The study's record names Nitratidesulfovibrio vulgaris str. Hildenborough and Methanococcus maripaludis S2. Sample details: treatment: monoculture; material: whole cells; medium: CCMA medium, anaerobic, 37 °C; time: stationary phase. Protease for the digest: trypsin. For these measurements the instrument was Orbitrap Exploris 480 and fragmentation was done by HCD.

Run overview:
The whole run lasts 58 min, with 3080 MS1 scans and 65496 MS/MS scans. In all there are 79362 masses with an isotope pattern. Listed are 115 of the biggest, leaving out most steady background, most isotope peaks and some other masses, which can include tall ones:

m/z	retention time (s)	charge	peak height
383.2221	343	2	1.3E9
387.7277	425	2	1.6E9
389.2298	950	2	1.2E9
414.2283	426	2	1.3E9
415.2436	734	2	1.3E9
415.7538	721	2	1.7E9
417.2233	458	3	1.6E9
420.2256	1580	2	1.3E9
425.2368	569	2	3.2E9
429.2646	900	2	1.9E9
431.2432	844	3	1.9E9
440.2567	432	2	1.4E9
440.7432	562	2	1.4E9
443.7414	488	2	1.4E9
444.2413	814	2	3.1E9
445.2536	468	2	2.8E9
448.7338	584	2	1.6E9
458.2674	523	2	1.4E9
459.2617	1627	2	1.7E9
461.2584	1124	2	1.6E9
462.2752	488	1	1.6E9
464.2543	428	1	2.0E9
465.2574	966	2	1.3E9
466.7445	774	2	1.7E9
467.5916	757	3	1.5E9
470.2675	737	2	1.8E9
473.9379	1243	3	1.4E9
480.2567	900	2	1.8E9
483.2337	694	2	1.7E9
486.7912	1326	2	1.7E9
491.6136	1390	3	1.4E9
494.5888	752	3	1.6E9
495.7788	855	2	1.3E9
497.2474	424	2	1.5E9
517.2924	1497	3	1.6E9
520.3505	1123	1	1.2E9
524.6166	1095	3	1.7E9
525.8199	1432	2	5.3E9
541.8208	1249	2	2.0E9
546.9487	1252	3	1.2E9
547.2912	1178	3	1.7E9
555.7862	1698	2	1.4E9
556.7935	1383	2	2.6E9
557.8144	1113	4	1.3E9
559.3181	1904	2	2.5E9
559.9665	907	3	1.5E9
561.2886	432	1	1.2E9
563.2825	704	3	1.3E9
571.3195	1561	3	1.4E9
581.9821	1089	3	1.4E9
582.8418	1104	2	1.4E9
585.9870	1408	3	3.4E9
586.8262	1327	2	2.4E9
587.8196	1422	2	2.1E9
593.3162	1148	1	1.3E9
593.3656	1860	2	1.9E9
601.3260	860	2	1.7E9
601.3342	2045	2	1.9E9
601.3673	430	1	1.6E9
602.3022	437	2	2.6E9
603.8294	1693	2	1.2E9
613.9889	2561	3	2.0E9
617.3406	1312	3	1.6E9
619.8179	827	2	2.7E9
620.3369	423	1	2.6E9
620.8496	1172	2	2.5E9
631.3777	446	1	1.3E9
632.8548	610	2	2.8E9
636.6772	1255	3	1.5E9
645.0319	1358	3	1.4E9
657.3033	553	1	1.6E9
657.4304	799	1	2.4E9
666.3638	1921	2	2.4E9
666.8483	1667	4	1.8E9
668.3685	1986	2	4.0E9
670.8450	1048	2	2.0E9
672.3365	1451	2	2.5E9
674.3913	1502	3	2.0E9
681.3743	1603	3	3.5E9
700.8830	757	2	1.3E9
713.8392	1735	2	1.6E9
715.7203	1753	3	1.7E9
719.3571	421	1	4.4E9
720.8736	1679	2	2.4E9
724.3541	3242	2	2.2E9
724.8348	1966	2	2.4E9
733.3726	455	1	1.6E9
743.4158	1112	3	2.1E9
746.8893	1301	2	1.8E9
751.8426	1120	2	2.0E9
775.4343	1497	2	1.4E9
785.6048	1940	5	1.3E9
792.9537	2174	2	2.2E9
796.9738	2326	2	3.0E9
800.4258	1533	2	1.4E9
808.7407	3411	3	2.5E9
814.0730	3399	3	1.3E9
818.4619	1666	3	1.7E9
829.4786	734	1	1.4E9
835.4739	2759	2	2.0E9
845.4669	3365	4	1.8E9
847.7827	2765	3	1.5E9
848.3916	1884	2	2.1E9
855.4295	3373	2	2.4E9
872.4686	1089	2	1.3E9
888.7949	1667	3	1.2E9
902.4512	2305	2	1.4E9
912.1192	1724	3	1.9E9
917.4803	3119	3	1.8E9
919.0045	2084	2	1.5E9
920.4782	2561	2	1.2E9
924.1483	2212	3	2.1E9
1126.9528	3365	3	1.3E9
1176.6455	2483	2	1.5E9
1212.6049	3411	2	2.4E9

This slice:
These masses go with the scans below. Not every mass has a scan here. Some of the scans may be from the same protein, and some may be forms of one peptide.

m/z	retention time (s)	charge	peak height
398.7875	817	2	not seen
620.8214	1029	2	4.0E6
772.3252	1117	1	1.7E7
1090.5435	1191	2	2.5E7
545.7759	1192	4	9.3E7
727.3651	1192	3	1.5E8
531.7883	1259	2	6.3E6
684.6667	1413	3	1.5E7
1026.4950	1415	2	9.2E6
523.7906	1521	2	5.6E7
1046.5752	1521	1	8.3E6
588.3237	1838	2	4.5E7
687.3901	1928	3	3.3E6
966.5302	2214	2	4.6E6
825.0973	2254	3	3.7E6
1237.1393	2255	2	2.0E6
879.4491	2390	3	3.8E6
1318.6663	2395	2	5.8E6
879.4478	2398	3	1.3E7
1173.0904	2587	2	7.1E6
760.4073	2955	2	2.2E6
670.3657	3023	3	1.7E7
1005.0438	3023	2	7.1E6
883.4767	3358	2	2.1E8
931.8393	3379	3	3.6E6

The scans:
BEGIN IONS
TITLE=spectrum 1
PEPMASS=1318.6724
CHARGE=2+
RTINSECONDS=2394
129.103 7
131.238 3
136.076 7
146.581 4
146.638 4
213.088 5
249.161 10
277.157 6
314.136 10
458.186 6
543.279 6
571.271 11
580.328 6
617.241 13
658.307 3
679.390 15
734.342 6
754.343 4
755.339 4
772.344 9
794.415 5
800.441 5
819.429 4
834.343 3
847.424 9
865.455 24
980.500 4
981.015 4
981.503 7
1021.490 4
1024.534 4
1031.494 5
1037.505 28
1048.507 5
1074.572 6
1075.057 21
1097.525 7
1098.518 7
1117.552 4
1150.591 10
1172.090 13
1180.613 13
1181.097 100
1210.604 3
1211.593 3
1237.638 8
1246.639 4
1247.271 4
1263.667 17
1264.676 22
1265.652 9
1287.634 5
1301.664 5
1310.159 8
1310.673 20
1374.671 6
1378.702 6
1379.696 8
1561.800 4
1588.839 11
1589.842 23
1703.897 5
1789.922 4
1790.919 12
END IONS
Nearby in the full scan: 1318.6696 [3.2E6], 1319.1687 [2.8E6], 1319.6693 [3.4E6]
Best hit: YLPDTSGISNPLDLIGDADVNRYK
Posterior probability: 99%
Explained peaks: 129.10 -> y1-H2O; 136.08 -> immonium Y; 249.16 -> a2; 277.16 -> b2; 314.14 -> PDT internal; 571.27 -> PDTSGI internal; 580.33 -> y4; 679.39 -> y5; 734.34 -> b7; 794.42 -> y6; 819.43 -> a8; 847.42 -> b8; 865.46 -> y7; 980.50 -> y18++; 1037.51 -> y9; 1048.51 -> b10; 1150.59 -> y10; 1172.09 -> y22-NH3++; 1180.61 -> y22++; 1246.64 -> y11-NH3; 1263.67 -> y11; 1264.68 -> y11 iso1; 1310.16 -> parent-NH3++; 1378.70 -> y12; 1379.70 -> y12 iso1; 1588.84 -> y14; 1789.92 -> y16

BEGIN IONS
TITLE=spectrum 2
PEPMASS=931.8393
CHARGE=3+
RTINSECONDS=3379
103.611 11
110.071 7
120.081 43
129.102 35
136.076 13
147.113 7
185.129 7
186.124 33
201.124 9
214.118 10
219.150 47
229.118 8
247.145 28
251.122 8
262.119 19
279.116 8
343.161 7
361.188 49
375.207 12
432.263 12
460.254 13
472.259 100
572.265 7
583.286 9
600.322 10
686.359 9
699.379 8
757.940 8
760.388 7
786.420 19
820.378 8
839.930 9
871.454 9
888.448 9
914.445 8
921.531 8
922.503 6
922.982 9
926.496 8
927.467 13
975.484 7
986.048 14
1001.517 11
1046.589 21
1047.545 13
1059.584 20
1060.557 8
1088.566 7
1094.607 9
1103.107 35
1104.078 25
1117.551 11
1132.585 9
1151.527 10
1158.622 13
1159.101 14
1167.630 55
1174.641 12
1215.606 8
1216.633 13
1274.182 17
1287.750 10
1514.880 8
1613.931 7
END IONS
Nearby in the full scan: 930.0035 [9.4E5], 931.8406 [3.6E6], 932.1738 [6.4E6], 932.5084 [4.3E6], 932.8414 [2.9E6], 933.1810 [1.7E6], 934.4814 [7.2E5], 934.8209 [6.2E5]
Best hit: VFNVESFEDLVNLLKIFSVQPPMK
Posterior probability: 99%
Explained peaks: 120.08 -> immonium F; 129.10 -> y1-H2O; 147.11 -> y1; 186.12 -> NV-CO internal; 201.12 -> VE-CO internal; 214.12 -> NV internal; 219.15 -> a2; 229.12 -> VE internal; 247.15 -> b2; 262.12 -> FN internal; 343.16 -> NVE internal; 361.19 -> b3; 375.21 -> y3; 432.26 -> a4; 460.25 -> b4; 472.26 -> y4; 572.27 -> b5-NH3; 583.29 -> y5-NH3; 600.32 -> y5; 699.38 -> y6; 757.94 -> y13++; 786.42 -> y7; 921.53 -> y16++; 922.50 -> b16-NH3++; 986.05 -> y17++; 1046.59 -> y9; 1059.58 -> y18++; 1094.61 -> y19-NH3++; 1103.11 -> y19++; 1158.62 -> y20-H2O++; 1159.10 -> y20-NH3++; 1167.63 -> y20++; 1274.18 -> y22++; 1287.75 -> y11; 1514.88 -> y13; 1613.93 -> y14

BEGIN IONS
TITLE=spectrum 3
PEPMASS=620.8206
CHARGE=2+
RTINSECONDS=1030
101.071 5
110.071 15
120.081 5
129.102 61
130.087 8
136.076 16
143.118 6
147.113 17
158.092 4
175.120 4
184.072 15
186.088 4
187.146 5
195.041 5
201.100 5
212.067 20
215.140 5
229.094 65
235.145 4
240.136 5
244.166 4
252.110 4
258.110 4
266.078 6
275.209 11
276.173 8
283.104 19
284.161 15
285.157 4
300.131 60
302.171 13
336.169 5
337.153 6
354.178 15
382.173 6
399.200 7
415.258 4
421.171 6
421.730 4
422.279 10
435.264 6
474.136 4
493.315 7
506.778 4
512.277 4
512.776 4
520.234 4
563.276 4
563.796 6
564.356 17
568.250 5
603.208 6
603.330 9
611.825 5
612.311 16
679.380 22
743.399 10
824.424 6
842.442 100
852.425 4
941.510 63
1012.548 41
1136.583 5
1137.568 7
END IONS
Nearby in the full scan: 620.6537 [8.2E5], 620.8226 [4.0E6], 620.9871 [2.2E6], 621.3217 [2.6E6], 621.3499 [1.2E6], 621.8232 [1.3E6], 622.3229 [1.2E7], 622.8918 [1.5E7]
Best hit: NNAVYDAAFKK
Posterior probability: 99%
Explained peaks: 120.08 -> immonium F; 129.10 -> y1-H2O; 130.09 -> y1-NH3; 136.08 -> immonium Y; 147.11 -> y1; 158.09 -> NA-CO internal; 186.09 -> NA internal; 201.10 -> a2; 212.07 -> b2-NH3; 229.09 -> b2; 258.11 -> DAA internal; 275.21 -> y2; 276.17 -> FK internal; 283.10 -> b3-NH3; 285.16 -> NAV internal; 300.13 -> b3; 382.17 -> b4-NH3; 399.20 -> b4; 421.17 -> YDAA internal; 421.73 -> y7++; 422.28 -> y3; 493.32 -> y4; 506.78 -> y9++; 563.80 -> y10++; 564.36 -> y5; 612.31 -> parent-NH3++; 679.38 -> y6; 824.42 -> y7-H2O; 842.44 -> y7; 941.51 -> y8; 1012.55 -> y9

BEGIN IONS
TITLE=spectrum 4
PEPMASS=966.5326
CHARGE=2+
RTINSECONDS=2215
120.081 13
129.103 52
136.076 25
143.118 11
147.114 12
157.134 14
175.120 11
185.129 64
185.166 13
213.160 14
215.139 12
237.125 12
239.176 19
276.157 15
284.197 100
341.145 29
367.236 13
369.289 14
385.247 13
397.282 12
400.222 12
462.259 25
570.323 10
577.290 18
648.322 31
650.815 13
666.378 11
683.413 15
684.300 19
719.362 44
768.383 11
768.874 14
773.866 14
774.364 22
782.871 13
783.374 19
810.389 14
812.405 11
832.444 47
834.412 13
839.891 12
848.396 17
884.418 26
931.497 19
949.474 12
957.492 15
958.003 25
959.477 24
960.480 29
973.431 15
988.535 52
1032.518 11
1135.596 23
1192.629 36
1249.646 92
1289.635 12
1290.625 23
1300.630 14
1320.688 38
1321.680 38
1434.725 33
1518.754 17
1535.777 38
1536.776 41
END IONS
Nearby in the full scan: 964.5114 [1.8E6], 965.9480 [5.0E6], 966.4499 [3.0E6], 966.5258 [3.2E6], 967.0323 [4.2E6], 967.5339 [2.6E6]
Best hit: LAVITNAGGFGVLAADSVEK
Posterior probability: 99%
Explained peaks: 120.08 -> immonium F; 129.10 -> y1-H2O; 147.11 -> y1; 157.13 -> a2; 185.13 -> b2; 185.17 -> VI-CO internal; 213.16 -> VI internal; 215.14 -> IT internal; 276.16 -> y2; 284.20 -> b3; 369.29 -> a4; 385.25 -> AVIT internal; 397.28 -> b4; 400.22 -> ITNA internal; 462.26 -> y4; 577.29 -> y5; 648.32 -> y6; 666.38 -> b7-NH3; 683.41 -> b7; 719.36 -> y7; 768.38 -> y16++; 832.44 -> y8; 958.00 -> parent-NH3++; 988.54 -> y10; 1135.60 -> y11; 1192.63 -> y12; 1249.65 -> y13; 1320.69 -> y14; 1434.73 -> y15; 1518.75 -> y16-NH3; 1535.78 -> y16; 1536.78 -> y16 iso1

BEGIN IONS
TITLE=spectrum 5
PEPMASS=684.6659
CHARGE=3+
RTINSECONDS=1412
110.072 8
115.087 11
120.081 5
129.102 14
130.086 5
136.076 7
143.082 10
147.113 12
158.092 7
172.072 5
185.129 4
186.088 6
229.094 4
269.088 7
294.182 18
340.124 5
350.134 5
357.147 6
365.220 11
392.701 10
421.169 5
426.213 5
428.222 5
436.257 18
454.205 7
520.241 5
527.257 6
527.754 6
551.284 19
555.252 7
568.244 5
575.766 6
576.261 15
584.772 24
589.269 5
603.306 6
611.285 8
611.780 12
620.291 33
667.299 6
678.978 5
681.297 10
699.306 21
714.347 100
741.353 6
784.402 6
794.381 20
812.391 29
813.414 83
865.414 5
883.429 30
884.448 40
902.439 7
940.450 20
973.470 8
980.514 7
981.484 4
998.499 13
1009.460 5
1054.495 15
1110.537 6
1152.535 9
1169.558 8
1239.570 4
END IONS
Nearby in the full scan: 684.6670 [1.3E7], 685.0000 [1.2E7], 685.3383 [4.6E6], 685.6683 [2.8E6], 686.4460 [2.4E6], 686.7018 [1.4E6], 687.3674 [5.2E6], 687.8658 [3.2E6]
Best hit: AASSHTGSLAGNNAVYDAAFK
Posterior probability: 99%
Explained peaks: 110.07 -> immonium H; 115.09 -> a2; 120.08 -> immonium F; 129.10 -> y1-H2O; 130.09 -> y1-NH3; 136.08 -> immonium Y; 143.08 -> b2; 147.11 -> y1; 158.09 -> NA-CO internal; 172.07 -> GN internal; 185.13 -> LA internal; 186.09 -> NA internal; 229.09 -> NN internal; 294.18 -> y2; 350.13 -> YDA internal; 365.22 -> y3; 426.21 -> a5; 436.26 -> y4; 454.21 -> b5; 527.26 -> a6; 527.75 -> b12++; 551.28 -> y5; 555.25 -> b6; 575.77 -> b13-H2O++; 576.26 -> b13-NH3++; 584.77 -> b13++; 611.29 -> b14-H2O++; 611.78 -> b14-NH3++; 620.29 -> b14++; 681.30 -> b8-H2O; 699.31 -> b8; 714.35 -> y6; 784.40 -> a9; 794.38 -> b9-H2O; 812.39 -> b9; 813.41 -> y7; 865.41 -> b10-H2O; 883.43 -> b10; 884.45 -> y8; 940.45 -> b11; 998.50 -> y9; 1054.50 -> b12; 1152.54 -> y11-NH3; 1169.56 -> y11; 1239.57 -> b14

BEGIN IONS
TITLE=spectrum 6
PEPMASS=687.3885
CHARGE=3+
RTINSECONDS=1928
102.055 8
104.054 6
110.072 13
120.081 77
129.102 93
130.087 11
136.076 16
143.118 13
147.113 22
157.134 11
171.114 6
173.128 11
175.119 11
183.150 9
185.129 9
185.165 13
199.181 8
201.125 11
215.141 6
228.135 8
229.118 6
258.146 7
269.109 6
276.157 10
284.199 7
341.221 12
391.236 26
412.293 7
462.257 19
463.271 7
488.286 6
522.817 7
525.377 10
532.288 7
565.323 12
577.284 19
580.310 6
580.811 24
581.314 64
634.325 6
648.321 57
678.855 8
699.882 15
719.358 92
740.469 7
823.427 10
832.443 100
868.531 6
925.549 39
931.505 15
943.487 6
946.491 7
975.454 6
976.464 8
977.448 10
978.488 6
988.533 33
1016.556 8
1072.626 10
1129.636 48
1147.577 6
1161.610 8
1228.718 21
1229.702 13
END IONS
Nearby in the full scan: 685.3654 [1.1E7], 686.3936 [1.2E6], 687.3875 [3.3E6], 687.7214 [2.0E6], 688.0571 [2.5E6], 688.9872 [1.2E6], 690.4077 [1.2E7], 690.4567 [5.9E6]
Compared with scan 4, the neutral mass is about 128.09 Da heavier. Recurring here: scan 4's y1, y2, y4, y5, y6, y7, y8 and y10. Moved by the same mass: that scan's b3 to 412.29 (b4 here), b4 to 525.38 (b5 here).
Best hit: KLAVITNAGGFGVLAADSVEK
Posterior probability: 99%
Explained peaks: 102.06 -> immonium E; 120.08 -> immonium F; 129.10 -> y1-H2O; 130.09 -> y1-NH3; 143.12 -> AV-CO internal; 147.11 -> y1; 157.13 -> LA-CO internal; 171.11 -> AV internal; 185.13 -> LA internal; 201.13 -> VE-CO internal; 215.14 -> IT internal; 229.12 -> VE internal; 258.15 -> y2-H2O; 276.16 -> y2; 284.20 -> LAV internal; 341.22 -> GVLA internal; 412.29 -> b4; 462.26 -> y4; 525.38 -> b5; 565.32 -> b12++; 577.28 -> y5; 648.32 -> y6; 719.36 -> y7; 740.47 -> b7; 832.44 -> y8; 868.53 -> b9; 925.55 -> b10; 931.51 -> y9; 988.53 -> y10; 1072.63 -> b11; 1129.64 -> b12; 1228.72 -> b13

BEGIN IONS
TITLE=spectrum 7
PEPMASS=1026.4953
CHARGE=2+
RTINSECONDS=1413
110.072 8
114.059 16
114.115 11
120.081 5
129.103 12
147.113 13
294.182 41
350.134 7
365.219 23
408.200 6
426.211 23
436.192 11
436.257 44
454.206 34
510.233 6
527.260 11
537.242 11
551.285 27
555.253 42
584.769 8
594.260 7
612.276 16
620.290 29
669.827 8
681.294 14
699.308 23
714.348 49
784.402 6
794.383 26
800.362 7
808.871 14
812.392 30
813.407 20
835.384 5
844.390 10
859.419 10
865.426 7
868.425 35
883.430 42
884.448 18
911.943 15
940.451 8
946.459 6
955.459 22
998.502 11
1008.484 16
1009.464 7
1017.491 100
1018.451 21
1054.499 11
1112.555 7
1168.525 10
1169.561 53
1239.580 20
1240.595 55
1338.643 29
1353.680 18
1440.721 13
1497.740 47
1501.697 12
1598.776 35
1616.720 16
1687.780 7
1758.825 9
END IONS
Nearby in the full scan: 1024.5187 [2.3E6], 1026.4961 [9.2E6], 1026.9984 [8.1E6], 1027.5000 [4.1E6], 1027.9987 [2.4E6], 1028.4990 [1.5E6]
The same neutral mass as scan 5, in a different charge state and at about the same time. Shared peaks include that scan's y3, y4, y5, y6, y7, y8, y9 and y11.
Best hit: AASSHTGSLAGNNAVYDAAFK
Posterior probability: 99%
Explained peaks: 110.07 -> immonium H; 120.08 -> immonium F; 129.10 -> y1-H2O; 147.11 -> y1; 294.18 -> y2; 350.13 -> YDA internal; 365.22 -> y3; 426.21 -> a5; 436.19 -> b5-H2O; 436.26 -> y4; 454.21 -> b5; 527.26 -> a6; 537.24 -> b6-H2O; 551.29 -> y5; 555.25 -> b6; 584.77 -> b13++; 594.26 -> b7-H2O; 612.28 -> b7; 620.29 -> b14++; 669.83 -> b15++; 681.29 -> b8-H2O; 699.31 -> b8; 714.35 -> y6; 784.40 -> a9; 794.38 -> b9-H2O; 800.36 -> b17-NH3++; 808.87 -> b17++; 812.39 -> b9; 813.41 -> y7; 835.38 -> b18-H2O++; 844.39 -> b18++; 859.42 -> y17-H2O++; 865.43 -> b10-H2O; 868.43 -> y17++; 883.43 -> b10; 884.45 -> y8; 911.94 -> y18++; 940.45 -> b11; 946.46 -> y19-H2O++; 955.46 -> y19++; 998.50 -> y9; 1017.49 -> parent-H2O++; 1054.50 -> b12; 1168.53 -> b13; 1169.56 -> y11; 1239.58 -> b14; 1240.60 -> y12; 1338.64 -> b15; 1353.68 -> y13; 1440.72 -> y14; 1497.74 -> y15; 1501.70 -> b16; 1598.78 -> y16; 1616.72 -> b17; 1687.78 -> b18; 1758.83 -> b19

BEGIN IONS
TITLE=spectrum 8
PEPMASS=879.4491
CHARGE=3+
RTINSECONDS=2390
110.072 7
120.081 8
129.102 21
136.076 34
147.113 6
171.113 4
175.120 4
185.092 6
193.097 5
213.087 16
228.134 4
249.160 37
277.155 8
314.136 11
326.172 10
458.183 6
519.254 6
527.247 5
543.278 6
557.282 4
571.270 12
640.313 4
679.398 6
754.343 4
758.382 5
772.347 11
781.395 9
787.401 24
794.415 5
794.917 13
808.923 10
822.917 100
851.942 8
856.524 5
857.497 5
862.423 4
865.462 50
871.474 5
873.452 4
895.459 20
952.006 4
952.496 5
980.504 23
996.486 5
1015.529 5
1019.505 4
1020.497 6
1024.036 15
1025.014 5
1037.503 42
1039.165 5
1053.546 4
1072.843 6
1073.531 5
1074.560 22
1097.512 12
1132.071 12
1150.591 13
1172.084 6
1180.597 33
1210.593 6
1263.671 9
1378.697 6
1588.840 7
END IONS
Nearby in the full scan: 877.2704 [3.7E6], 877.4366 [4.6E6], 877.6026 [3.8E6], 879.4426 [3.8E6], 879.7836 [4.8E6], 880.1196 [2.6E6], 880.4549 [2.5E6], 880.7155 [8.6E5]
Same neutral mass as scan 1, in a different charge state and at about the same time. Shared peaks include that scan's y7, y9, y10, y11, y12, y14, y18++ and y22++.
Best hit: YLPDTSGISNPLDLIGDADVNRYK
Posterior probability: 99%
Explained peaks: 129.10 -> y1-H2O; 136.08 -> immonium Y; 147.11 -> y1; 171.11 -> GI internal; 185.09 -> PD-CO internal; 213.09 -> PD internal; 249.16 -> a2; 277.16 -> b2; 314.14 -> PDT internal; 326.17 -> LPD internal; 519.25 -> y9++; 571.27 -> PDTSGI internal; 679.40 -> y5; 787.40 -> y22+++; 794.42 -> y6; 794.92 -> y14++; 851.94 -> y15++; 865.46 -> y7; 873.45 -> parent-H2O+++; 895.46 -> y16++; 952.01 -> y17++; 980.50 -> y18++; 1015.53 -> y19-NH3++; 1019.51 -> y9-H2O; 1024.04 -> y19++; 1037.50 -> y9; 1074.56 -> y20++; 1132.07 -> y21++; 1150.59 -> y10; 1172.08 -> y22-NH3++; 1180.60 -> y22++; 1263.67 -> y11; 1378.70 -> y12; 1588.84 -> y14

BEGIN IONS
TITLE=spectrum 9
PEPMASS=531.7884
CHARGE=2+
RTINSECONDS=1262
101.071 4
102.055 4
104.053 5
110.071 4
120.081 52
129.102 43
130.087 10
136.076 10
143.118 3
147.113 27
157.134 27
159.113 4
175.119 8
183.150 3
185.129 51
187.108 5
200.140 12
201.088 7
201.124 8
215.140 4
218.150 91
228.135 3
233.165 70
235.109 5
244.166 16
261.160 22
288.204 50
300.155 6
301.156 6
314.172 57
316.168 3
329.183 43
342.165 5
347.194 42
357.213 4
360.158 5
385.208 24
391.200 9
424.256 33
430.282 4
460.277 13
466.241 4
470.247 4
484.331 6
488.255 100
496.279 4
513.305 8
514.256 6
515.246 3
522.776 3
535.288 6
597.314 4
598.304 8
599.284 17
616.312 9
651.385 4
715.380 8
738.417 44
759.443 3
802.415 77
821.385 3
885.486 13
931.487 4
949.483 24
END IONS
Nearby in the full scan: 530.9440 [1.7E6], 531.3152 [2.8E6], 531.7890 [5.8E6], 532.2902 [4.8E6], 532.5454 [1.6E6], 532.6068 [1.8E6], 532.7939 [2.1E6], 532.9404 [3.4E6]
Best hit: IFSVQPPM(+15.99)K
Posterior probability: 99%
Explained peaks: 101.07 -> immonium Q; 104.05 -> immonium M; 120.08 -> immonium F; 129.10 -> y1-H2O; 130.09 -> y1-NH3; 147.11 -> y1; 233.17 -> a2; 261.16 -> b2; 391.20 -> y3; 424.26 -> y4-CH4SO; 466.24 -> y8-H2O++; 470.25 -> y4-H2O; 488.26 -> y4; 599.28 -> y5-NH3; 616.31 -> y5; 651.39 -> y6-CH4SO; 715.38 -> y6; 738.42 -> y7-CH4SO; 802.42 -> y7; 885.49 -> y8-CH4SO; 949.48 -> y8

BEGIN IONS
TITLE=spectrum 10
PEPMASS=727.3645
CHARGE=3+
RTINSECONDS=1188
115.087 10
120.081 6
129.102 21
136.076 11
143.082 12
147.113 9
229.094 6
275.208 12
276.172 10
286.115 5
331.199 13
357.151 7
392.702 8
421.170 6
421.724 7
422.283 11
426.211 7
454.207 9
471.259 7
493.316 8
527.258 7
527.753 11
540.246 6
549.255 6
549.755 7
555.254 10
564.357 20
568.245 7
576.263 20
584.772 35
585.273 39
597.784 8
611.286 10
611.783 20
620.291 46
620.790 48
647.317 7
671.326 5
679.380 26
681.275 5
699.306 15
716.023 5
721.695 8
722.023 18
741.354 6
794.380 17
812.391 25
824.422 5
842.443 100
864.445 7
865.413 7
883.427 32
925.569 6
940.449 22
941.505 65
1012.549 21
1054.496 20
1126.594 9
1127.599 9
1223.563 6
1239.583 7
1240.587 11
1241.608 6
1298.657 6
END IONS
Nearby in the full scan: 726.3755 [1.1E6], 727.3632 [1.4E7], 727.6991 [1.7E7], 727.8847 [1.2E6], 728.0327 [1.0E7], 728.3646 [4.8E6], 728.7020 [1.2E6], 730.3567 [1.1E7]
Compared with scan 7, the neutral mass is about 128.10 Da heavier. The peaks in common include scan 7's b9, b10, b11, b12, b13++, b14, b14++ and y1. Moved by the same mass: that scan's y2 to 422.28 (y3 here), y3 to 493.32 (y4 here), y4 to 564.36 (y5 here), y5 to 679.38 (y6 here), y6 to 842.44 (y7 here).
Best hit: AASSHTGSLAGNNAVYDAAFKK
Posterior probability: 99%
Explained peaks: 115.09 -> a2; 120.08 -> immonium F; 129.10 -> y1-H2O; 136.08 -> immonium Y; 143.08 -> b2; 147.11 -> y1; 229.09 -> NN internal; 275.21 -> y2; 276.17 -> FK internal; 286.12 -> GNN internal; 357.15 -> AGNN internal; 421.17 -> YDAA internal; 421.72 -> y7++; 422.28 -> y3; 426.21 -> a5; 454.21 -> b5; 471.26 -> y8++; 493.32 -> y4; 527.26 -> a6; 527.75 -> b12++; 555.25 -> b6; 564.36 -> y5; 576.26 -> b13-NH3++; 584.77 -> b13++; 585.27 -> b13++ iso1; 611.29 -> b14-H2O++; 611.78 -> b14-NH3++; 620.29 -> b14++; 620.79 -> b14++ iso1; 679.38 -> y6; 699.31 -> b8; 721.70 -> parent-NH3+++; 722.02 -> parent-NH3+++ iso1; 794.38 -> b9-H2O; 812.39 -> b9; 824.42 -> y7-H2O; 842.44 -> y7; 865.41 -> b10-H2O; 883.43 -> b10; 940.45 -> b11; 941.51 -> y8; 1012.55 -> y9; 1054.50 -> b12; 1126.59 -> y10; 1127.60 -> y10 iso1; 1239.58 -> b14

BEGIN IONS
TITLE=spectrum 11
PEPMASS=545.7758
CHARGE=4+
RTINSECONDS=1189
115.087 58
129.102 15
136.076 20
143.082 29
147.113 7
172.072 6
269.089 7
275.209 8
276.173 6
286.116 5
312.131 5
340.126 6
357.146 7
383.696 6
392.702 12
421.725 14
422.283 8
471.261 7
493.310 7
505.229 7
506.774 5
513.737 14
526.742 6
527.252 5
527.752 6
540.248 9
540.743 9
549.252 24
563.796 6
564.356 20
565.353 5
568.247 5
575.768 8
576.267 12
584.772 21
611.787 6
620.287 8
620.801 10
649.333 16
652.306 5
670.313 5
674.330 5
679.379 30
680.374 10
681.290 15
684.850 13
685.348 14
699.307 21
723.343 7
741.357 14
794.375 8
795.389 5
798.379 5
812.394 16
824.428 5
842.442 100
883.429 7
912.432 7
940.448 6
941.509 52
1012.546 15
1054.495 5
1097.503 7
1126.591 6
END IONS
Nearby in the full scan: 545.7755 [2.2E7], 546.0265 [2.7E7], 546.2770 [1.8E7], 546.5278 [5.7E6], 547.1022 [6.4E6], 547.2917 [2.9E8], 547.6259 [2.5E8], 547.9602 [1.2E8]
The same neutral mass as scan 10, in a different charge state and at about the same time. Recurring here: scan 10's y5, y6, y7, y7++, y8, y8++, y9 and y10.
Best hit: AASSHTGSLAGNNAVYDAAFKK
Posterior probability: 99%
Explained peaks: 115.09 -> a2; 129.10 -> y1-H2O; 136.08 -> immonium Y; 143.08 -> b2; 147.11 -> y1; 172.07 -> GN internal; 275.21 -> y2; 276.17 -> FK internal; 286.12 -> GNN internal; 312.13 -> SSH internal; 421.73 -> y7++; 422.28 -> y3; 471.26 -> y8++; 493.31 -> y4; 506.77 -> y9++; 527.75 -> b12++; 563.80 -> y10++; 564.36 -> y5; 575.77 -> b13-H2O++; 576.27 -> b13-NH3++; 584.77 -> b13++; 620.29 -> b14++; 649.33 -> y12++; 679.38 -> y6; 681.29 -> b8-H2O; 684.85 -> y13++; 685.35 -> y13++ iso1; 699.31 -> b8; 794.38 -> b9-H2O; 812.39 -> b9; 824.43 -> y7-H2O; 842.44 -> y7; 883.43 -> b10; 940.45 -> b11; 941.51 -> y8; 1012.55 -> y9; 1054.50 -> b12; 1126.59 -> y10

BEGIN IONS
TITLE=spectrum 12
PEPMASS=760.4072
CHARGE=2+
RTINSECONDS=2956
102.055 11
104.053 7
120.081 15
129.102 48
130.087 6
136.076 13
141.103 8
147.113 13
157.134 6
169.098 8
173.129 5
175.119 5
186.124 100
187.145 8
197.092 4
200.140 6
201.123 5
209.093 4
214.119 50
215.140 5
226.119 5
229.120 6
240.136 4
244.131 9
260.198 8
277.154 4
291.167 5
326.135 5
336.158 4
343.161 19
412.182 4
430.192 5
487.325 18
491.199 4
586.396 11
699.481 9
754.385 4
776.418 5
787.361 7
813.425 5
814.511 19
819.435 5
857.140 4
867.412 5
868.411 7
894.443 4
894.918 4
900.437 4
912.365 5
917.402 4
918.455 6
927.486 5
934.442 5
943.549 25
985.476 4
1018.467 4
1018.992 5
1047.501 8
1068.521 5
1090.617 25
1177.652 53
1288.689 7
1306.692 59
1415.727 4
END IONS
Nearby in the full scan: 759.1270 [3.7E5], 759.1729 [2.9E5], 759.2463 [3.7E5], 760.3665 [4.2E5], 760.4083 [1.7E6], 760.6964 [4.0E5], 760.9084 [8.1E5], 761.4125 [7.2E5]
Best hit: NVESFEDLVNLLK
Posterior probability: 99%
Explained peaks: 102.06 -> immonium E; 120.08 -> immonium F; 129.10 -> y1-H2O; 130.09 -> y1-NH3; 147.11 -> y1; 186.12 -> a2; 197.09 -> b2-NH3; 201.12 -> VE-CO internal; 214.12 -> b2; 229.12 -> VE internal; 260.20 -> y2; 326.14 -> b3-NH3; 343.16 -> b3; 412.18 -> b4-H2O; 430.19 -> b4; 487.33 -> y4; 586.40 -> y5; 699.48 -> y6; 814.51 -> y7; 943.55 -> y8; 1090.62 -> y9; 1177.65 -> y10; 1288.69 -> y11-H2O; 1306.69 -> y11

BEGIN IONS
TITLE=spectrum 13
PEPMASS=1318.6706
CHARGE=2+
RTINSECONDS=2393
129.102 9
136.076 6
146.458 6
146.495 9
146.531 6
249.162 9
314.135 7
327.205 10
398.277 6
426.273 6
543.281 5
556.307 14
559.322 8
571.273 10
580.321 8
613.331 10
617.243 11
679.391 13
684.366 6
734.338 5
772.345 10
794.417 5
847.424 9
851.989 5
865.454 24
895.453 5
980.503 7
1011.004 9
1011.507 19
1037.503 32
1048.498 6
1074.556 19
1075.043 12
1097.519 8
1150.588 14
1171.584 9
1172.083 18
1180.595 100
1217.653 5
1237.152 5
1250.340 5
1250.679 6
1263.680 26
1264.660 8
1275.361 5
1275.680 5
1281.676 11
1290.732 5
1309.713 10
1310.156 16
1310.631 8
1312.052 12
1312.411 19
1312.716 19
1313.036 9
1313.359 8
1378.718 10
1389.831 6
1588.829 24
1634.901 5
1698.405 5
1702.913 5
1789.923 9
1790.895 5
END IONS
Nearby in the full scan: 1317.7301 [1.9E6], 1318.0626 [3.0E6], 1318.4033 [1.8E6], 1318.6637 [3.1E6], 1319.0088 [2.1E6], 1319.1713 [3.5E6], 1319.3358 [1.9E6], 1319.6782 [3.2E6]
The same neutral mass as scan 8, at another charge and at about the same time. The peaks in common include that scan's y10, y11, y12, y14, y16++, y18++, y20++ and y22++.
Best hit: YLPDTSGISNPLDLIGDADVNRYK
Posterior probability: 99%
Explained peaks: 129.10 -> y1-H2O; 136.08 -> immonium Y; 249.16 -> a2; 314.14 -> PDT internal; 571.27 -> PDTSGI internal; 580.32 -> y4; 679.39 -> y5; 734.34 -> b7; 794.42 -> y6; 847.42 -> b8; 865.45 -> y7; 895.45 -> y16++; 980.50 -> y18++; 1037.50 -> y9; 1048.50 -> b10; 1074.56 -> y20++; 1150.59 -> y10; 1171.58 -> y22-H2O++; 1172.08 -> y22-NH3++; 1180.60 -> y22++; 1237.15 -> y23++; 1263.68 -> y11; 1310.16 -> parent-NH3++; 1378.72 -> y12; 1588.83 -> y14; 1789.92 -> y16

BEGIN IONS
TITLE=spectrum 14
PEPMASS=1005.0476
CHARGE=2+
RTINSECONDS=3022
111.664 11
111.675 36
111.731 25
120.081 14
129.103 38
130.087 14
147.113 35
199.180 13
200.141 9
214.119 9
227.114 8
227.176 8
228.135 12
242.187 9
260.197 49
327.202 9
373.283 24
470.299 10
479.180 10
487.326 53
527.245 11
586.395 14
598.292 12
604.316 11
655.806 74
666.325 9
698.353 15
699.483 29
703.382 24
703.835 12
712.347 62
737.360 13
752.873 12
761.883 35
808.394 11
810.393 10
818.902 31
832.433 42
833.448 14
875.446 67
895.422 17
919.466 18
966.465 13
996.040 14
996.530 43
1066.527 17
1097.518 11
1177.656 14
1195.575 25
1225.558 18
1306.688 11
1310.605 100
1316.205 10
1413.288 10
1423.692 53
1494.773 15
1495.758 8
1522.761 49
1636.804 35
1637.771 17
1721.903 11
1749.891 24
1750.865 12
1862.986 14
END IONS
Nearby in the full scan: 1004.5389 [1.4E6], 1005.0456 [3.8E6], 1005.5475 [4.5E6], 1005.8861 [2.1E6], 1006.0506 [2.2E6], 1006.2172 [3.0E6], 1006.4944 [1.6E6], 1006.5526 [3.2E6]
Against scan 12, the neutral mass is about 489.28 Da heavier. The peaks in common include that scan's y1, y2, y4, y5, y6, y10 and y11. Shifted by that mass: that scan's b3 to 832.43 (b7 here), b4 to 919.47 (b8 here).
Best hit: SRVFNVESFEDLVNLLK
Posterior probability: 99%
Explained peaks: 120.08 -> immonium F; 129.10 -> y1-H2O; 130.09 -> y1-NH3; 147.11 -> y1; 199.18 -> LL-CO internal; 200.14 -> NL-CO internal; 214.12 -> NV internal; 227.11 -> b2-NH3; 227.18 -> LL internal; 228.14 -> NL internal; 242.19 -> y2-H2O; 260.20 -> y2; 327.20 -> LVN internal; 373.28 -> y3; 470.30 -> y4-NH3; 479.18 -> SFED internal; 487.33 -> y4; 586.40 -> y5; 598.29 -> b10++; 604.32 -> b5; 655.81 -> b11++; 699.48 -> y6; 703.38 -> b6; 703.84 -> b12-NH3++; 712.35 -> b12++; 752.87 -> b13-H2O++; 761.88 -> b13++; 810.39 -> b14-NH3++; 818.90 -> b14++; 832.43 -> b7; 875.45 -> b15++; 919.47 -> b8; 996.04 -> parent-H2O++; 996.53 -> parent-NH3++; 1066.53 -> b9; 1177.66 -> y10; 1195.58 -> b10; 1306.69 -> y11; 1310.61 -> b11; 1423.69 -> b12; 1522.76 -> b13; 1636.80 -> b14; 1749.89 -> b15; 1862.99 -> b16

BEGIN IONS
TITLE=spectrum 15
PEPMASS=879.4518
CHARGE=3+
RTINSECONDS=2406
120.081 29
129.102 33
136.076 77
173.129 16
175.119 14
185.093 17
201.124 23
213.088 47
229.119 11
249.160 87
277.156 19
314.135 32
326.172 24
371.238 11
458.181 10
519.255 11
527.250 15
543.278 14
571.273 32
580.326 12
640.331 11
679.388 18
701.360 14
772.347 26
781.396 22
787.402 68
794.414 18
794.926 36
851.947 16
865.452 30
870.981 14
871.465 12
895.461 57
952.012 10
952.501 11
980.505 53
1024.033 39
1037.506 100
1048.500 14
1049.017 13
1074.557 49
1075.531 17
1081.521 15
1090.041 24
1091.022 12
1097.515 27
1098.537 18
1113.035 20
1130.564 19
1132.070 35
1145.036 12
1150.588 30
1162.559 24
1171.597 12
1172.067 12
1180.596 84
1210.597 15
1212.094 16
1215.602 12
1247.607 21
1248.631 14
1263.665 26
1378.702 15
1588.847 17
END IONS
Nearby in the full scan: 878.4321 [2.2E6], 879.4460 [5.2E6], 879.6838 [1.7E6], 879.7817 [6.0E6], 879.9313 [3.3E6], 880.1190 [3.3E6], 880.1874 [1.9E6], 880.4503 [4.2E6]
Same neutral mass as scan 1, in a different charge state and at about the same time. Shared peaks include scan 1's y7, y9, y10, y11, y12, y14, y18++ and y22++.
Best hit: YLPDTSGISNPLDLIGDADVNRYK
Posterior probability: 99%
Explained peaks: 129.10 -> y1-H2O; 136.08 -> immonium Y; 173.13 -> IS-CO internal; 185.09 -> PD-CO internal; 201.12 -> IS internal; 213.09 -> PD internal; 229.12 -> LD internal; 249.16 -> a2; 277.16 -> b2; 314.14 -> PDT internal; 326.17 -> LPD internal; 519.26 -> y9++; 571.27 -> PDTSGI internal; 580.33 -> y4; 679.39 -> y5; 787.40 -> y22+++; 794.41 -> y6; 794.93 -> y14++; 851.95 -> y15++; 865.45 -> y7; 895.46 -> y16++; 952.01 -> y17++; 980.51 -> y18++; 1024.03 -> y19++; 1037.51 -> y9; 1048.50 -> b10; 1074.56 -> y20++; 1132.07 -> y21++; 1150.59 -> y10; 1171.60 -> y22-H2O++; 1180.60 -> y22++; 1263.67 -> y11; 1378.70 -> y12; 1588.85 -> y14

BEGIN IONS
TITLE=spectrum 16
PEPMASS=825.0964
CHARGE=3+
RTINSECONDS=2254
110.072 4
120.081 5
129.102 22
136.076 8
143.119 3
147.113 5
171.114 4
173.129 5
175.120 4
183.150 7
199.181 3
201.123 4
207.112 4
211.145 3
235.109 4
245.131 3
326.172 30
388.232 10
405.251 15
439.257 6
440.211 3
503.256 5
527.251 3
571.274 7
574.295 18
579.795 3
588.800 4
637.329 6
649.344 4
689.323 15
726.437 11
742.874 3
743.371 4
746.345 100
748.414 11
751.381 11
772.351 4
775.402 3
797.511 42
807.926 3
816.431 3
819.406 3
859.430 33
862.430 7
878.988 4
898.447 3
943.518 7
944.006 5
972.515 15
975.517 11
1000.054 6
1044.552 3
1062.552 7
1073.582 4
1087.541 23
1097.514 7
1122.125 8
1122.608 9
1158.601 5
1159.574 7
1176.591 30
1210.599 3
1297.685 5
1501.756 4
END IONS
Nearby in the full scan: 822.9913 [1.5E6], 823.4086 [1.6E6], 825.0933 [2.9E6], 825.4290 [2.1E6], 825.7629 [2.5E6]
Best hit: KYLPDTSGISNPLDLIGDADVNR
Posterior probability: 99%
Explained peaks: 136.08 -> immonium Y; 143.12 -> GI-CO internal; 171.11 -> GI internal; 173.13 -> IS-CO internal; 175.12 -> y1; 183.15 -> LP-CO internal; 201.12 -> IS internal; 211.15 -> LP internal; 326.17 -> LPD internal; 388.23 -> y3; 405.25 -> b3; 439.26 -> PLDL internal; 503.26 -> y4; 571.27 -> PDTSGI internal; 574.30 -> y5; 579.80 -> b11-H2O++; 588.80 -> b11++; 637.33 -> b12++; 649.34 -> y12++; 689.32 -> y6; 742.87 -> b14-NH3++; 743.37 -> b14-NH3++ iso1; 746.35 -> y7; 751.38 -> b14++; 807.93 -> b15++; 859.43 -> y8; 862.43 -> b8; 972.52 -> y9; 975.52 -> b9; 1062.55 -> b10; 1087.54 -> y10; 1159.57 -> b11-NH3; 1176.59 -> b11; 1297.69 -> y12; 1501.76 -> b14

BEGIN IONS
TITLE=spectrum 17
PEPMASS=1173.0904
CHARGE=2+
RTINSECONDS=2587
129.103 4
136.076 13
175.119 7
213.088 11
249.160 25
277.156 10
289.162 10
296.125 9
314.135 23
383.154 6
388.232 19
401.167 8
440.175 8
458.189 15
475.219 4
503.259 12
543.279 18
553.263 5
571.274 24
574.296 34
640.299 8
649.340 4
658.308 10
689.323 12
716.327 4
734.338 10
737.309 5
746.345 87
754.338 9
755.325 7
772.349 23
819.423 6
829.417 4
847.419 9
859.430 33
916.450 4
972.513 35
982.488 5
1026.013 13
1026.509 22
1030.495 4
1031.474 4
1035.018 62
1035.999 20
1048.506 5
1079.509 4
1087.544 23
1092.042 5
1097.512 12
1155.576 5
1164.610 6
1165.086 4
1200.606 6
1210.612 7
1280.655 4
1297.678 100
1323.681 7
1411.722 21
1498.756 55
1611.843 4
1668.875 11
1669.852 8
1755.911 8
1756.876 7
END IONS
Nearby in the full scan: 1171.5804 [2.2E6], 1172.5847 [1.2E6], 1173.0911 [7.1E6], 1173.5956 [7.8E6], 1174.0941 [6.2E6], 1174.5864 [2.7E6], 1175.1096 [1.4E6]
Compared with scan 16, this peptide measures about 128.10 Da lighter. The peaks in common include scan 16's y5, y6, y7, y8, y9, y10, y12 and y12++. Shifted by that mass: scan 16's b3 to 277.16 (b2 here), b8 to 734.34 (b7 here), b9 to 847.42 (b8 here), b11 to 1048.51 (b10 here).
Best hit: YLPDTSGISNPLDLIGDADVNR
Posterior probability: 99%
Explained peaks: 136.08 -> immonium Y; 175.12 -> y1; 213.09 -> PD internal; 249.16 -> a2; 277.16 -> b2; 289.16 -> y2; 296.13 -> PDT-H2O internal; 314.14 -> PDT internal; 388.23 -> y3; 401.17 -> PDTS internal; 458.19 -> PDTSG internal; 503.26 -> y4; 571.27 -> PDTSGI internal; 574.30 -> y5; 649.34 -> y12++; 689.32 -> y6; 716.33 -> b7-H2O; 734.34 -> b7; 746.35 -> y7; 819.42 -> a8; 829.42 -> b8-H2O; 847.42 -> b8; 859.43 -> y8; 916.45 -> b9-H2O; 972.51 -> y9; 1026.01 -> y20-H2O++; 1026.51 -> y20-NH3++; 1030.50 -> b10-H2O; 1031.47 -> b10-NH3; 1035.02 -> y20++; 1048.51 -> b10; 1087.54 -> y10; 1280.66 -> y12-NH3; 1297.68 -> y12; 1411.72 -> y13; 1498.76 -> y14; 1611.84 -> y15; 1668.88 -> y16

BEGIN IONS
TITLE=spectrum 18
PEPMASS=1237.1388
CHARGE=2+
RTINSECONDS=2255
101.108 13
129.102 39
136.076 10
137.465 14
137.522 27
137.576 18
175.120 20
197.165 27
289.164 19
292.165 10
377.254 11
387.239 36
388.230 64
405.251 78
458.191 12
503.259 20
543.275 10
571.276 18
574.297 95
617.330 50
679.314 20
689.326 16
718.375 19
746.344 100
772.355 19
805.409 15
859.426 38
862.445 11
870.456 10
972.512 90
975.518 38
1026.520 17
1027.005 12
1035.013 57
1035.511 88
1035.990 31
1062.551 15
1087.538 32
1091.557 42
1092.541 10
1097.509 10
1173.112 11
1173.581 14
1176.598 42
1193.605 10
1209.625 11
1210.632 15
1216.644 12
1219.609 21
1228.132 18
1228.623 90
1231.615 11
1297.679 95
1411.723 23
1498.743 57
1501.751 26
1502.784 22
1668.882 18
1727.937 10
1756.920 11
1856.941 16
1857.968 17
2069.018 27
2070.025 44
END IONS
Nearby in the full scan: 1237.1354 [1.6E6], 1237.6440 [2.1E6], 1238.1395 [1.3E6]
The same neutral mass as scan 16, at another charge and at about the same time. Recurring here: scan 16's y4, y5, y6, y7, y8, y9, y10 and y12.
Best hit: KYLPDTSGISNPLDLIGDADVNR
Posterior probability: 99%
Explained peaks: 101.11 -> a1; 136.08 -> immonium Y; 175.12 -> y1; 289.16 -> y2; 292.17 -> b2; 377.25 -> a3; 387.24 -> b3-H2O; 388.23 -> y3; 405.25 -> b3; 458.19 -> PDTSG internal; 503.26 -> y4; 571.28 -> PDTSGI internal; 574.30 -> y5; 617.33 -> b5; 689.33 -> y6; 718.38 -> b6; 746.34 -> y7; 805.41 -> b7; 859.43 -> y8; 862.45 -> b8; 972.51 -> y9; 975.52 -> b9; 1035.01 -> y20++; 1035.51 -> y20++ iso1; 1062.55 -> b10; 1087.54 -> y10; 1091.56 -> y21++; 1176.60 -> b11; 1228.13 -> parent-H2O++; 1228.62 -> parent-NH3++; 1297.68 -> y12; 1411.72 -> y13; 1498.74 -> y14; 1501.75 -> b14; 1668.88 -> y16; 1727.94 -> b16; 1856.94 -> y18; 2069.02 -> y20; 2070.03 -> y20 iso1

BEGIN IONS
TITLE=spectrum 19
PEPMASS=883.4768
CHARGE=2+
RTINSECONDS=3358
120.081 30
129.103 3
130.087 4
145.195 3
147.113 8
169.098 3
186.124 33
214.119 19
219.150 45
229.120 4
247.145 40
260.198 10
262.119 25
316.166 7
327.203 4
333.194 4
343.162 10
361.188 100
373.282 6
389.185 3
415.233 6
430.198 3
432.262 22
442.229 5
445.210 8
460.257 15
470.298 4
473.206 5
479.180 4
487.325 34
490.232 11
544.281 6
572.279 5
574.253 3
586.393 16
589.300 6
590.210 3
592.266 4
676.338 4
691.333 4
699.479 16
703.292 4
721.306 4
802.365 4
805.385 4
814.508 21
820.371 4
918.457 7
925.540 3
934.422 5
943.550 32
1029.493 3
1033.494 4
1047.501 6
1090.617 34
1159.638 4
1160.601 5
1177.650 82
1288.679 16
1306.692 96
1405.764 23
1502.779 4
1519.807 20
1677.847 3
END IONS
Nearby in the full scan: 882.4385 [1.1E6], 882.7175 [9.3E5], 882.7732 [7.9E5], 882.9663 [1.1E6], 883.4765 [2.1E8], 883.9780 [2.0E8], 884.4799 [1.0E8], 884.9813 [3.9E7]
Against scan 14, this peptide measures about 243.14 Da lighter. Recurring here: that scan's y1, y2, y3, y4, y5, y6, y10 and y11. Moved by the same mass: scan 14's b7 to 589.30 (b5 here), b8 to 676.34 (b6 here).
Best hit: VFNVESFEDLVNLLK
Posterior probability: 99%
Explained peaks: 120.08 -> immonium F; 129.10 -> y1-H2O; 130.09 -> y1-NH3; 147.11 -> y1; 186.12 -> NV-CO internal; 214.12 -> NV internal; 219.15 -> a2; 229.12 -> VE internal; 247.15 -> b2; 260.20 -> y2; 262.12 -> FN internal; 327.20 -> LVN internal; 333.19 -> a3; 343.16 -> NVE internal; 361.19 -> b3; 373.28 -> y3; 432.26 -> a4; 442.23 -> DLVN internal; 460.26 -> b4; 470.30 -> y4-NH3; 479.18 -> SFED internal; 487.33 -> y4; 490.23 -> FNVE internal; 572.28 -> b5-NH3; 586.39 -> y5; 589.30 -> b5; 676.34 -> b6; 699.48 -> y6; 805.39 -> b7-H2O; 814.51 -> y7; 925.54 -> y8-H2O; 943.55 -> y8; 1090.62 -> y9; 1159.64 -> y10-H2O; 1177.65 -> y10; 1288.68 -> y11-H2O; 1306.69 -> y11; 1405.76 -> y12; 1502.78 -> y13-NH3; 1519.81 -> y13

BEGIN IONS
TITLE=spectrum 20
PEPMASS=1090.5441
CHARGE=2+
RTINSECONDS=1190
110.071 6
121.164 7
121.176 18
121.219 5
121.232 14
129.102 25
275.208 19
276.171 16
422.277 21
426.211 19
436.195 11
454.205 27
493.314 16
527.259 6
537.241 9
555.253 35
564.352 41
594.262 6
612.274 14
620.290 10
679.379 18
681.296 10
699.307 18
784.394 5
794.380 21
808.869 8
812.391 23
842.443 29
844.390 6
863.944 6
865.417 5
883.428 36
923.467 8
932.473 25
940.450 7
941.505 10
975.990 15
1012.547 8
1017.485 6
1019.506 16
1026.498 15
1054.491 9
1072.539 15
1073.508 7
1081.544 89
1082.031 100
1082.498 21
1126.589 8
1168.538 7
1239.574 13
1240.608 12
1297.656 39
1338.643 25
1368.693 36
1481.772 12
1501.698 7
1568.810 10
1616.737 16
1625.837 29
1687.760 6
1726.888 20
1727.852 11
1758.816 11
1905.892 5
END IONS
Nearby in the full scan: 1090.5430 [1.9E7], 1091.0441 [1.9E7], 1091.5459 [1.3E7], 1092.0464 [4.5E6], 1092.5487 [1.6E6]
Same neutral mass as scan 11, in a different charge state and at about the same time. The peaks in common include scan 11's y3, y4, y5, y6, y7, y8, y9 and y10.
Best hit: AASSHTGSLAGNNAVYDAAFKK
Posterior probability: 99%
Explained peaks: 110.07 -> immonium H; 129.10 -> y1-H2O; 275.21 -> y2; 276.17 -> FK internal; 422.28 -> y3; 426.21 -> a5; 436.20 -> b5-H2O; 454.21 -> b5; 493.31 -> y4; 527.26 -> a6; 537.24 -> b6-H2O; 555.25 -> b6; 564.35 -> y5; 594.26 -> b7-H2O; 612.27 -> b7; 620.29 -> b14++; 679.38 -> y6; 681.30 -> b8-H2O; 699.31 -> b8; 784.39 -> a9; 794.38 -> b9-H2O; 808.87 -> b17++; 812.39 -> b9; 842.44 -> y7; 844.39 -> b18++; 863.94 -> y17++; 865.42 -> b10-H2O; 883.43 -> b10; 923.47 -> y18-H2O++; 932.47 -> y18++; 940.45 -> b11; 941.51 -> y8; 975.99 -> y19++; 1012.55 -> y9; 1017.49 -> b21++; 1019.51 -> y20++; 1026.50 -> a12; 1054.49 -> b12; 1081.54 -> parent-H2O++; 1082.03 -> parent-NH3++; 1126.59 -> y10; 1168.54 -> b13; 1239.57 -> b14; 1297.66 -> y12; 1338.64 -> b15; 1368.69 -> y13; 1481.77 -> y14; 1501.70 -> b16; 1568.81 -> y15; 1616.74 -> b17; 1625.84 -> y16; 1687.76 -> b18; 1726.89 -> y17; 1758.82 -> b19; 1905.89 -> b20

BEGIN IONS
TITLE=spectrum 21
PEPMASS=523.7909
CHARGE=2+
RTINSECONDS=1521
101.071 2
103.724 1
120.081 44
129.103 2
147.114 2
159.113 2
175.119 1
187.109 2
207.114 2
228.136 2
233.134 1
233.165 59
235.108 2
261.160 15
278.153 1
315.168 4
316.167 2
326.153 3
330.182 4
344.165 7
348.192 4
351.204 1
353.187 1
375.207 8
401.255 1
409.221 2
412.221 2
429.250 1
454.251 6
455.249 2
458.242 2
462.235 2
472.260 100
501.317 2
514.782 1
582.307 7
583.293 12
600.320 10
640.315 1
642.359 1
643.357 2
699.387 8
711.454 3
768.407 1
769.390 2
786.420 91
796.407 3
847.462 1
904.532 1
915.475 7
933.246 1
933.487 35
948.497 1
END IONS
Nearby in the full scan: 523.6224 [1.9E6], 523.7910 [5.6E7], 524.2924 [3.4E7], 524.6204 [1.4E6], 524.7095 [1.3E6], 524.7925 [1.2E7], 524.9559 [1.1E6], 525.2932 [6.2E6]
Against scan 9, this peptide measures about 16.00 Da lighter. The peaks in common include scan 9's b2 and y1. Shifted by that mass: that scan's y3 to 375.21, y4 to 472.26, y5 to 600.32, y6 to 699.39, y7 to 786.42.
Best hit: IFSVQPPMK
Posterior probability: 99%
Explained peaks: 101.07 -> immonium Q; 120.08 -> immonium F; 129.10 -> y1-H2O; 147.11 -> y1; 159.11 -> SV-CO internal; 187.11 -> SV internal; 207.11 -> FS-CO internal; 228.14 -> VQ internal; 233.17 -> a2; 235.11 -> FS internal; 261.16 -> b2; 278.15 -> y2; 315.17 -> SVQ internal; 326.15 -> PPM internal; 330.18 -> b3-H2O; 348.19 -> b3; 375.21 -> y3; 412.22 -> SVQP internal; 429.25 -> b4-H2O; 454.25 -> y4-H2O; 458.24 -> y8-H2O++; 462.24 -> FSVQ internal; 472.26 -> y4; 514.78 -> parent-H2O++; 583.29 -> y5-NH3; 600.32 -> y5; 699.39 -> y6; 768.41 -> y7-H2O; 769.39 -> y7-NH3; 786.42 -> y7; 915.48 -> y8-H2O; 933.49 -> y8

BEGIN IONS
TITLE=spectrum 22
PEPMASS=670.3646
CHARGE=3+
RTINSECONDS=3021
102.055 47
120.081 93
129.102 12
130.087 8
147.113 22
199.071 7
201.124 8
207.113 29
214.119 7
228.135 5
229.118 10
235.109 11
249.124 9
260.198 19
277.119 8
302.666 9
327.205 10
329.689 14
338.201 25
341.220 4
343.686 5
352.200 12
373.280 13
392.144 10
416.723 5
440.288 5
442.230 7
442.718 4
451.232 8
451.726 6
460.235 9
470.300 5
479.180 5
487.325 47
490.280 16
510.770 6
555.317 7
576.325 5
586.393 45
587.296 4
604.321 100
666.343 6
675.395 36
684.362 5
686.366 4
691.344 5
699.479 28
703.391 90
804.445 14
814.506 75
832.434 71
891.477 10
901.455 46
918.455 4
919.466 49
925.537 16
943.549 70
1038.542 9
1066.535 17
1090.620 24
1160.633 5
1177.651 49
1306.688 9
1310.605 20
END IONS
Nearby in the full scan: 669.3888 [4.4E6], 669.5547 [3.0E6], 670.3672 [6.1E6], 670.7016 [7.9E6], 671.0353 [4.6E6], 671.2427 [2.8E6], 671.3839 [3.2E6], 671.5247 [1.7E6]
Same neutral mass as scan 14, in a different charge state and at about the same time. Recurring here: scan 14's y1, y2, y3, y4, y5, y6, y10 and y11.
Best hit: SRVFNVESFEDLVNLLK
Posterior probability: 99%
Explained peaks: 102.06 -> immonium E; 120.08 -> immonium F; 129.10 -> y1-H2O; 130.09 -> y1-NH3; 147.11 -> y1; 201.12 -> VE-CO internal; 207.11 -> SF-CO internal; 214.12 -> NV internal; 228.14 -> NL internal; 229.12 -> VE internal; 235.11 -> SF internal; 249.12 -> FE-CO internal; 260.20 -> y2; 277.12 -> FE internal; 302.67 -> b5++; 327.21 -> LVN internal; 341.22 -> NLL internal; 343.69 -> b6-NH3++; 352.20 -> b6++; 373.28 -> y3; 392.14 -> FED internal; 416.72 -> b7++; 440.29 -> LVNL internal; 442.23 -> DLVN internal; 451.23 -> b8-H2O++; 451.73 -> b8-NH3++; 460.24 -> b8++; 470.30 -> y4-NH3; 479.18 -> SFED internal; 487.33 -> y4; 490.28 -> b4; 576.33 -> a5; 586.39 -> y5; 587.30 -> b5-NH3; 604.32 -> b5; 675.40 -> a6; 686.37 -> b6-NH3; 699.48 -> y6; 703.39 -> b6; 814.51 -> y7; 832.43 -> b7; 891.48 -> a8; 901.46 -> b8-H2O; 919.47 -> b8; 925.54 -> y8-H2O; 943.55 -> y8; 1038.54 -> a9; 1066.54 -> b9; 1090.62 -> y9; 1160.63 -> y10-NH3; 1177.65 -> y10; 1306.69 -> y11; 1310.61 -> b11

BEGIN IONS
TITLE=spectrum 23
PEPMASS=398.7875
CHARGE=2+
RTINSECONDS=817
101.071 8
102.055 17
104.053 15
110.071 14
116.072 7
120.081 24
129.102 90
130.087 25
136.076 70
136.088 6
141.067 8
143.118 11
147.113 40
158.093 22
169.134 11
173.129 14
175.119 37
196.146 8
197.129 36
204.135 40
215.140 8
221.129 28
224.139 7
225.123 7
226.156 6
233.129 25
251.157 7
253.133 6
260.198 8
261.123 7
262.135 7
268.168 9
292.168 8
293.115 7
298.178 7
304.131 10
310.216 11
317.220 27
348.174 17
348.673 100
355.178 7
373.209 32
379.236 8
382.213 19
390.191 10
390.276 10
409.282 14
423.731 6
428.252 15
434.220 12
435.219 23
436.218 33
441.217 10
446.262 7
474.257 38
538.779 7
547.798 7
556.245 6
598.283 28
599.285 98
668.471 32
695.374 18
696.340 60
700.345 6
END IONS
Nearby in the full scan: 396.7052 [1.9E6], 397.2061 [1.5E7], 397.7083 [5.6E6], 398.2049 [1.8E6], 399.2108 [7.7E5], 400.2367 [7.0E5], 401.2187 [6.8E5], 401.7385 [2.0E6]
Best hit: KPVIVLK
Posterior probability: 90%
Explained peaks: 129.10 -> y1-H2O; 130.09 -> y1-NH3; 147.11 -> y1; 226.16 -> b2; 260.20 -> y2; 317.22 -> b6-NH3++; 390.28 -> parent-NH3++; 668.47 -> y6

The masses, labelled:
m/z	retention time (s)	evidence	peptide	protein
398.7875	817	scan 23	KPVIVLK	acd
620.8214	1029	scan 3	NNAVYDAAFKK	acd
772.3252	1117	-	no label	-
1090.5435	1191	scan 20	AASSHTGSLAGNNAVYDAAFKK	acd
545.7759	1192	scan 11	AASSHTGSLAGNNAVYDAAFKK	acd
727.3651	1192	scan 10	AASSHTGSLAGNNAVYDAAFKK	acd
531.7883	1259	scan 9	IFSVQPPM(+15.99)K	acd
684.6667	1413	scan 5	AASSHTGSLAGNNAVYDAAFK	acd
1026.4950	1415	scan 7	AASSHTGSLAGNNAVYDAAFK	acd
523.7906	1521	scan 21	IFSVQPPMK	acd
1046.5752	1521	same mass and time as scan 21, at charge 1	IFSVQPPMK	acd
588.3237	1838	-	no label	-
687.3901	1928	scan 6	KLAVITNAGGFGVLAADSVEK	acd
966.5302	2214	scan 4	LAVITNAGGFGVLAADSVEK	acd
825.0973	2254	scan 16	KYLPDTSGISNPLDLIGDADVNR	acd
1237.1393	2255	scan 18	KYLPDTSGISNPLDLIGDADVNR	acd
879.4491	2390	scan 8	YLPDTSGISNPLDLIGDADVNRYK	acd
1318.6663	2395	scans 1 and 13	YLPDTSGISNPLDLIGDADVNRYK	acd
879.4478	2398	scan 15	YLPDTSGISNPLDLIGDADVNRYK	acd
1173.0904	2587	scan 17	YLPDTSGISNPLDLIGDADVNR	acd
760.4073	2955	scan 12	NVESFEDLVNLLK	acd
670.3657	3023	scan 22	SRVFNVESFEDLVNLLK	acd
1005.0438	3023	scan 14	SRVFNVESFEDLVNLLK	acd
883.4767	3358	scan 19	VFNVESFEDLVNLLK	acd
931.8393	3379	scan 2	VFNVESFEDLVNLLKIFSVQPPMK	acd

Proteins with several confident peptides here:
- Scans 1, 2, 3, 4, 5, 6, 7, 8, 9, 10, 11, 12, 13, 14, 15, 16, 17, 18, 19, 20, 21, 22 and 23: 14 peptides of acetate--CoA ligase (ADP-forming) (acd, Q6M0L7). These scans cover residues 232-238, 248-295, 298-318 and 336-360 of its 702 residues.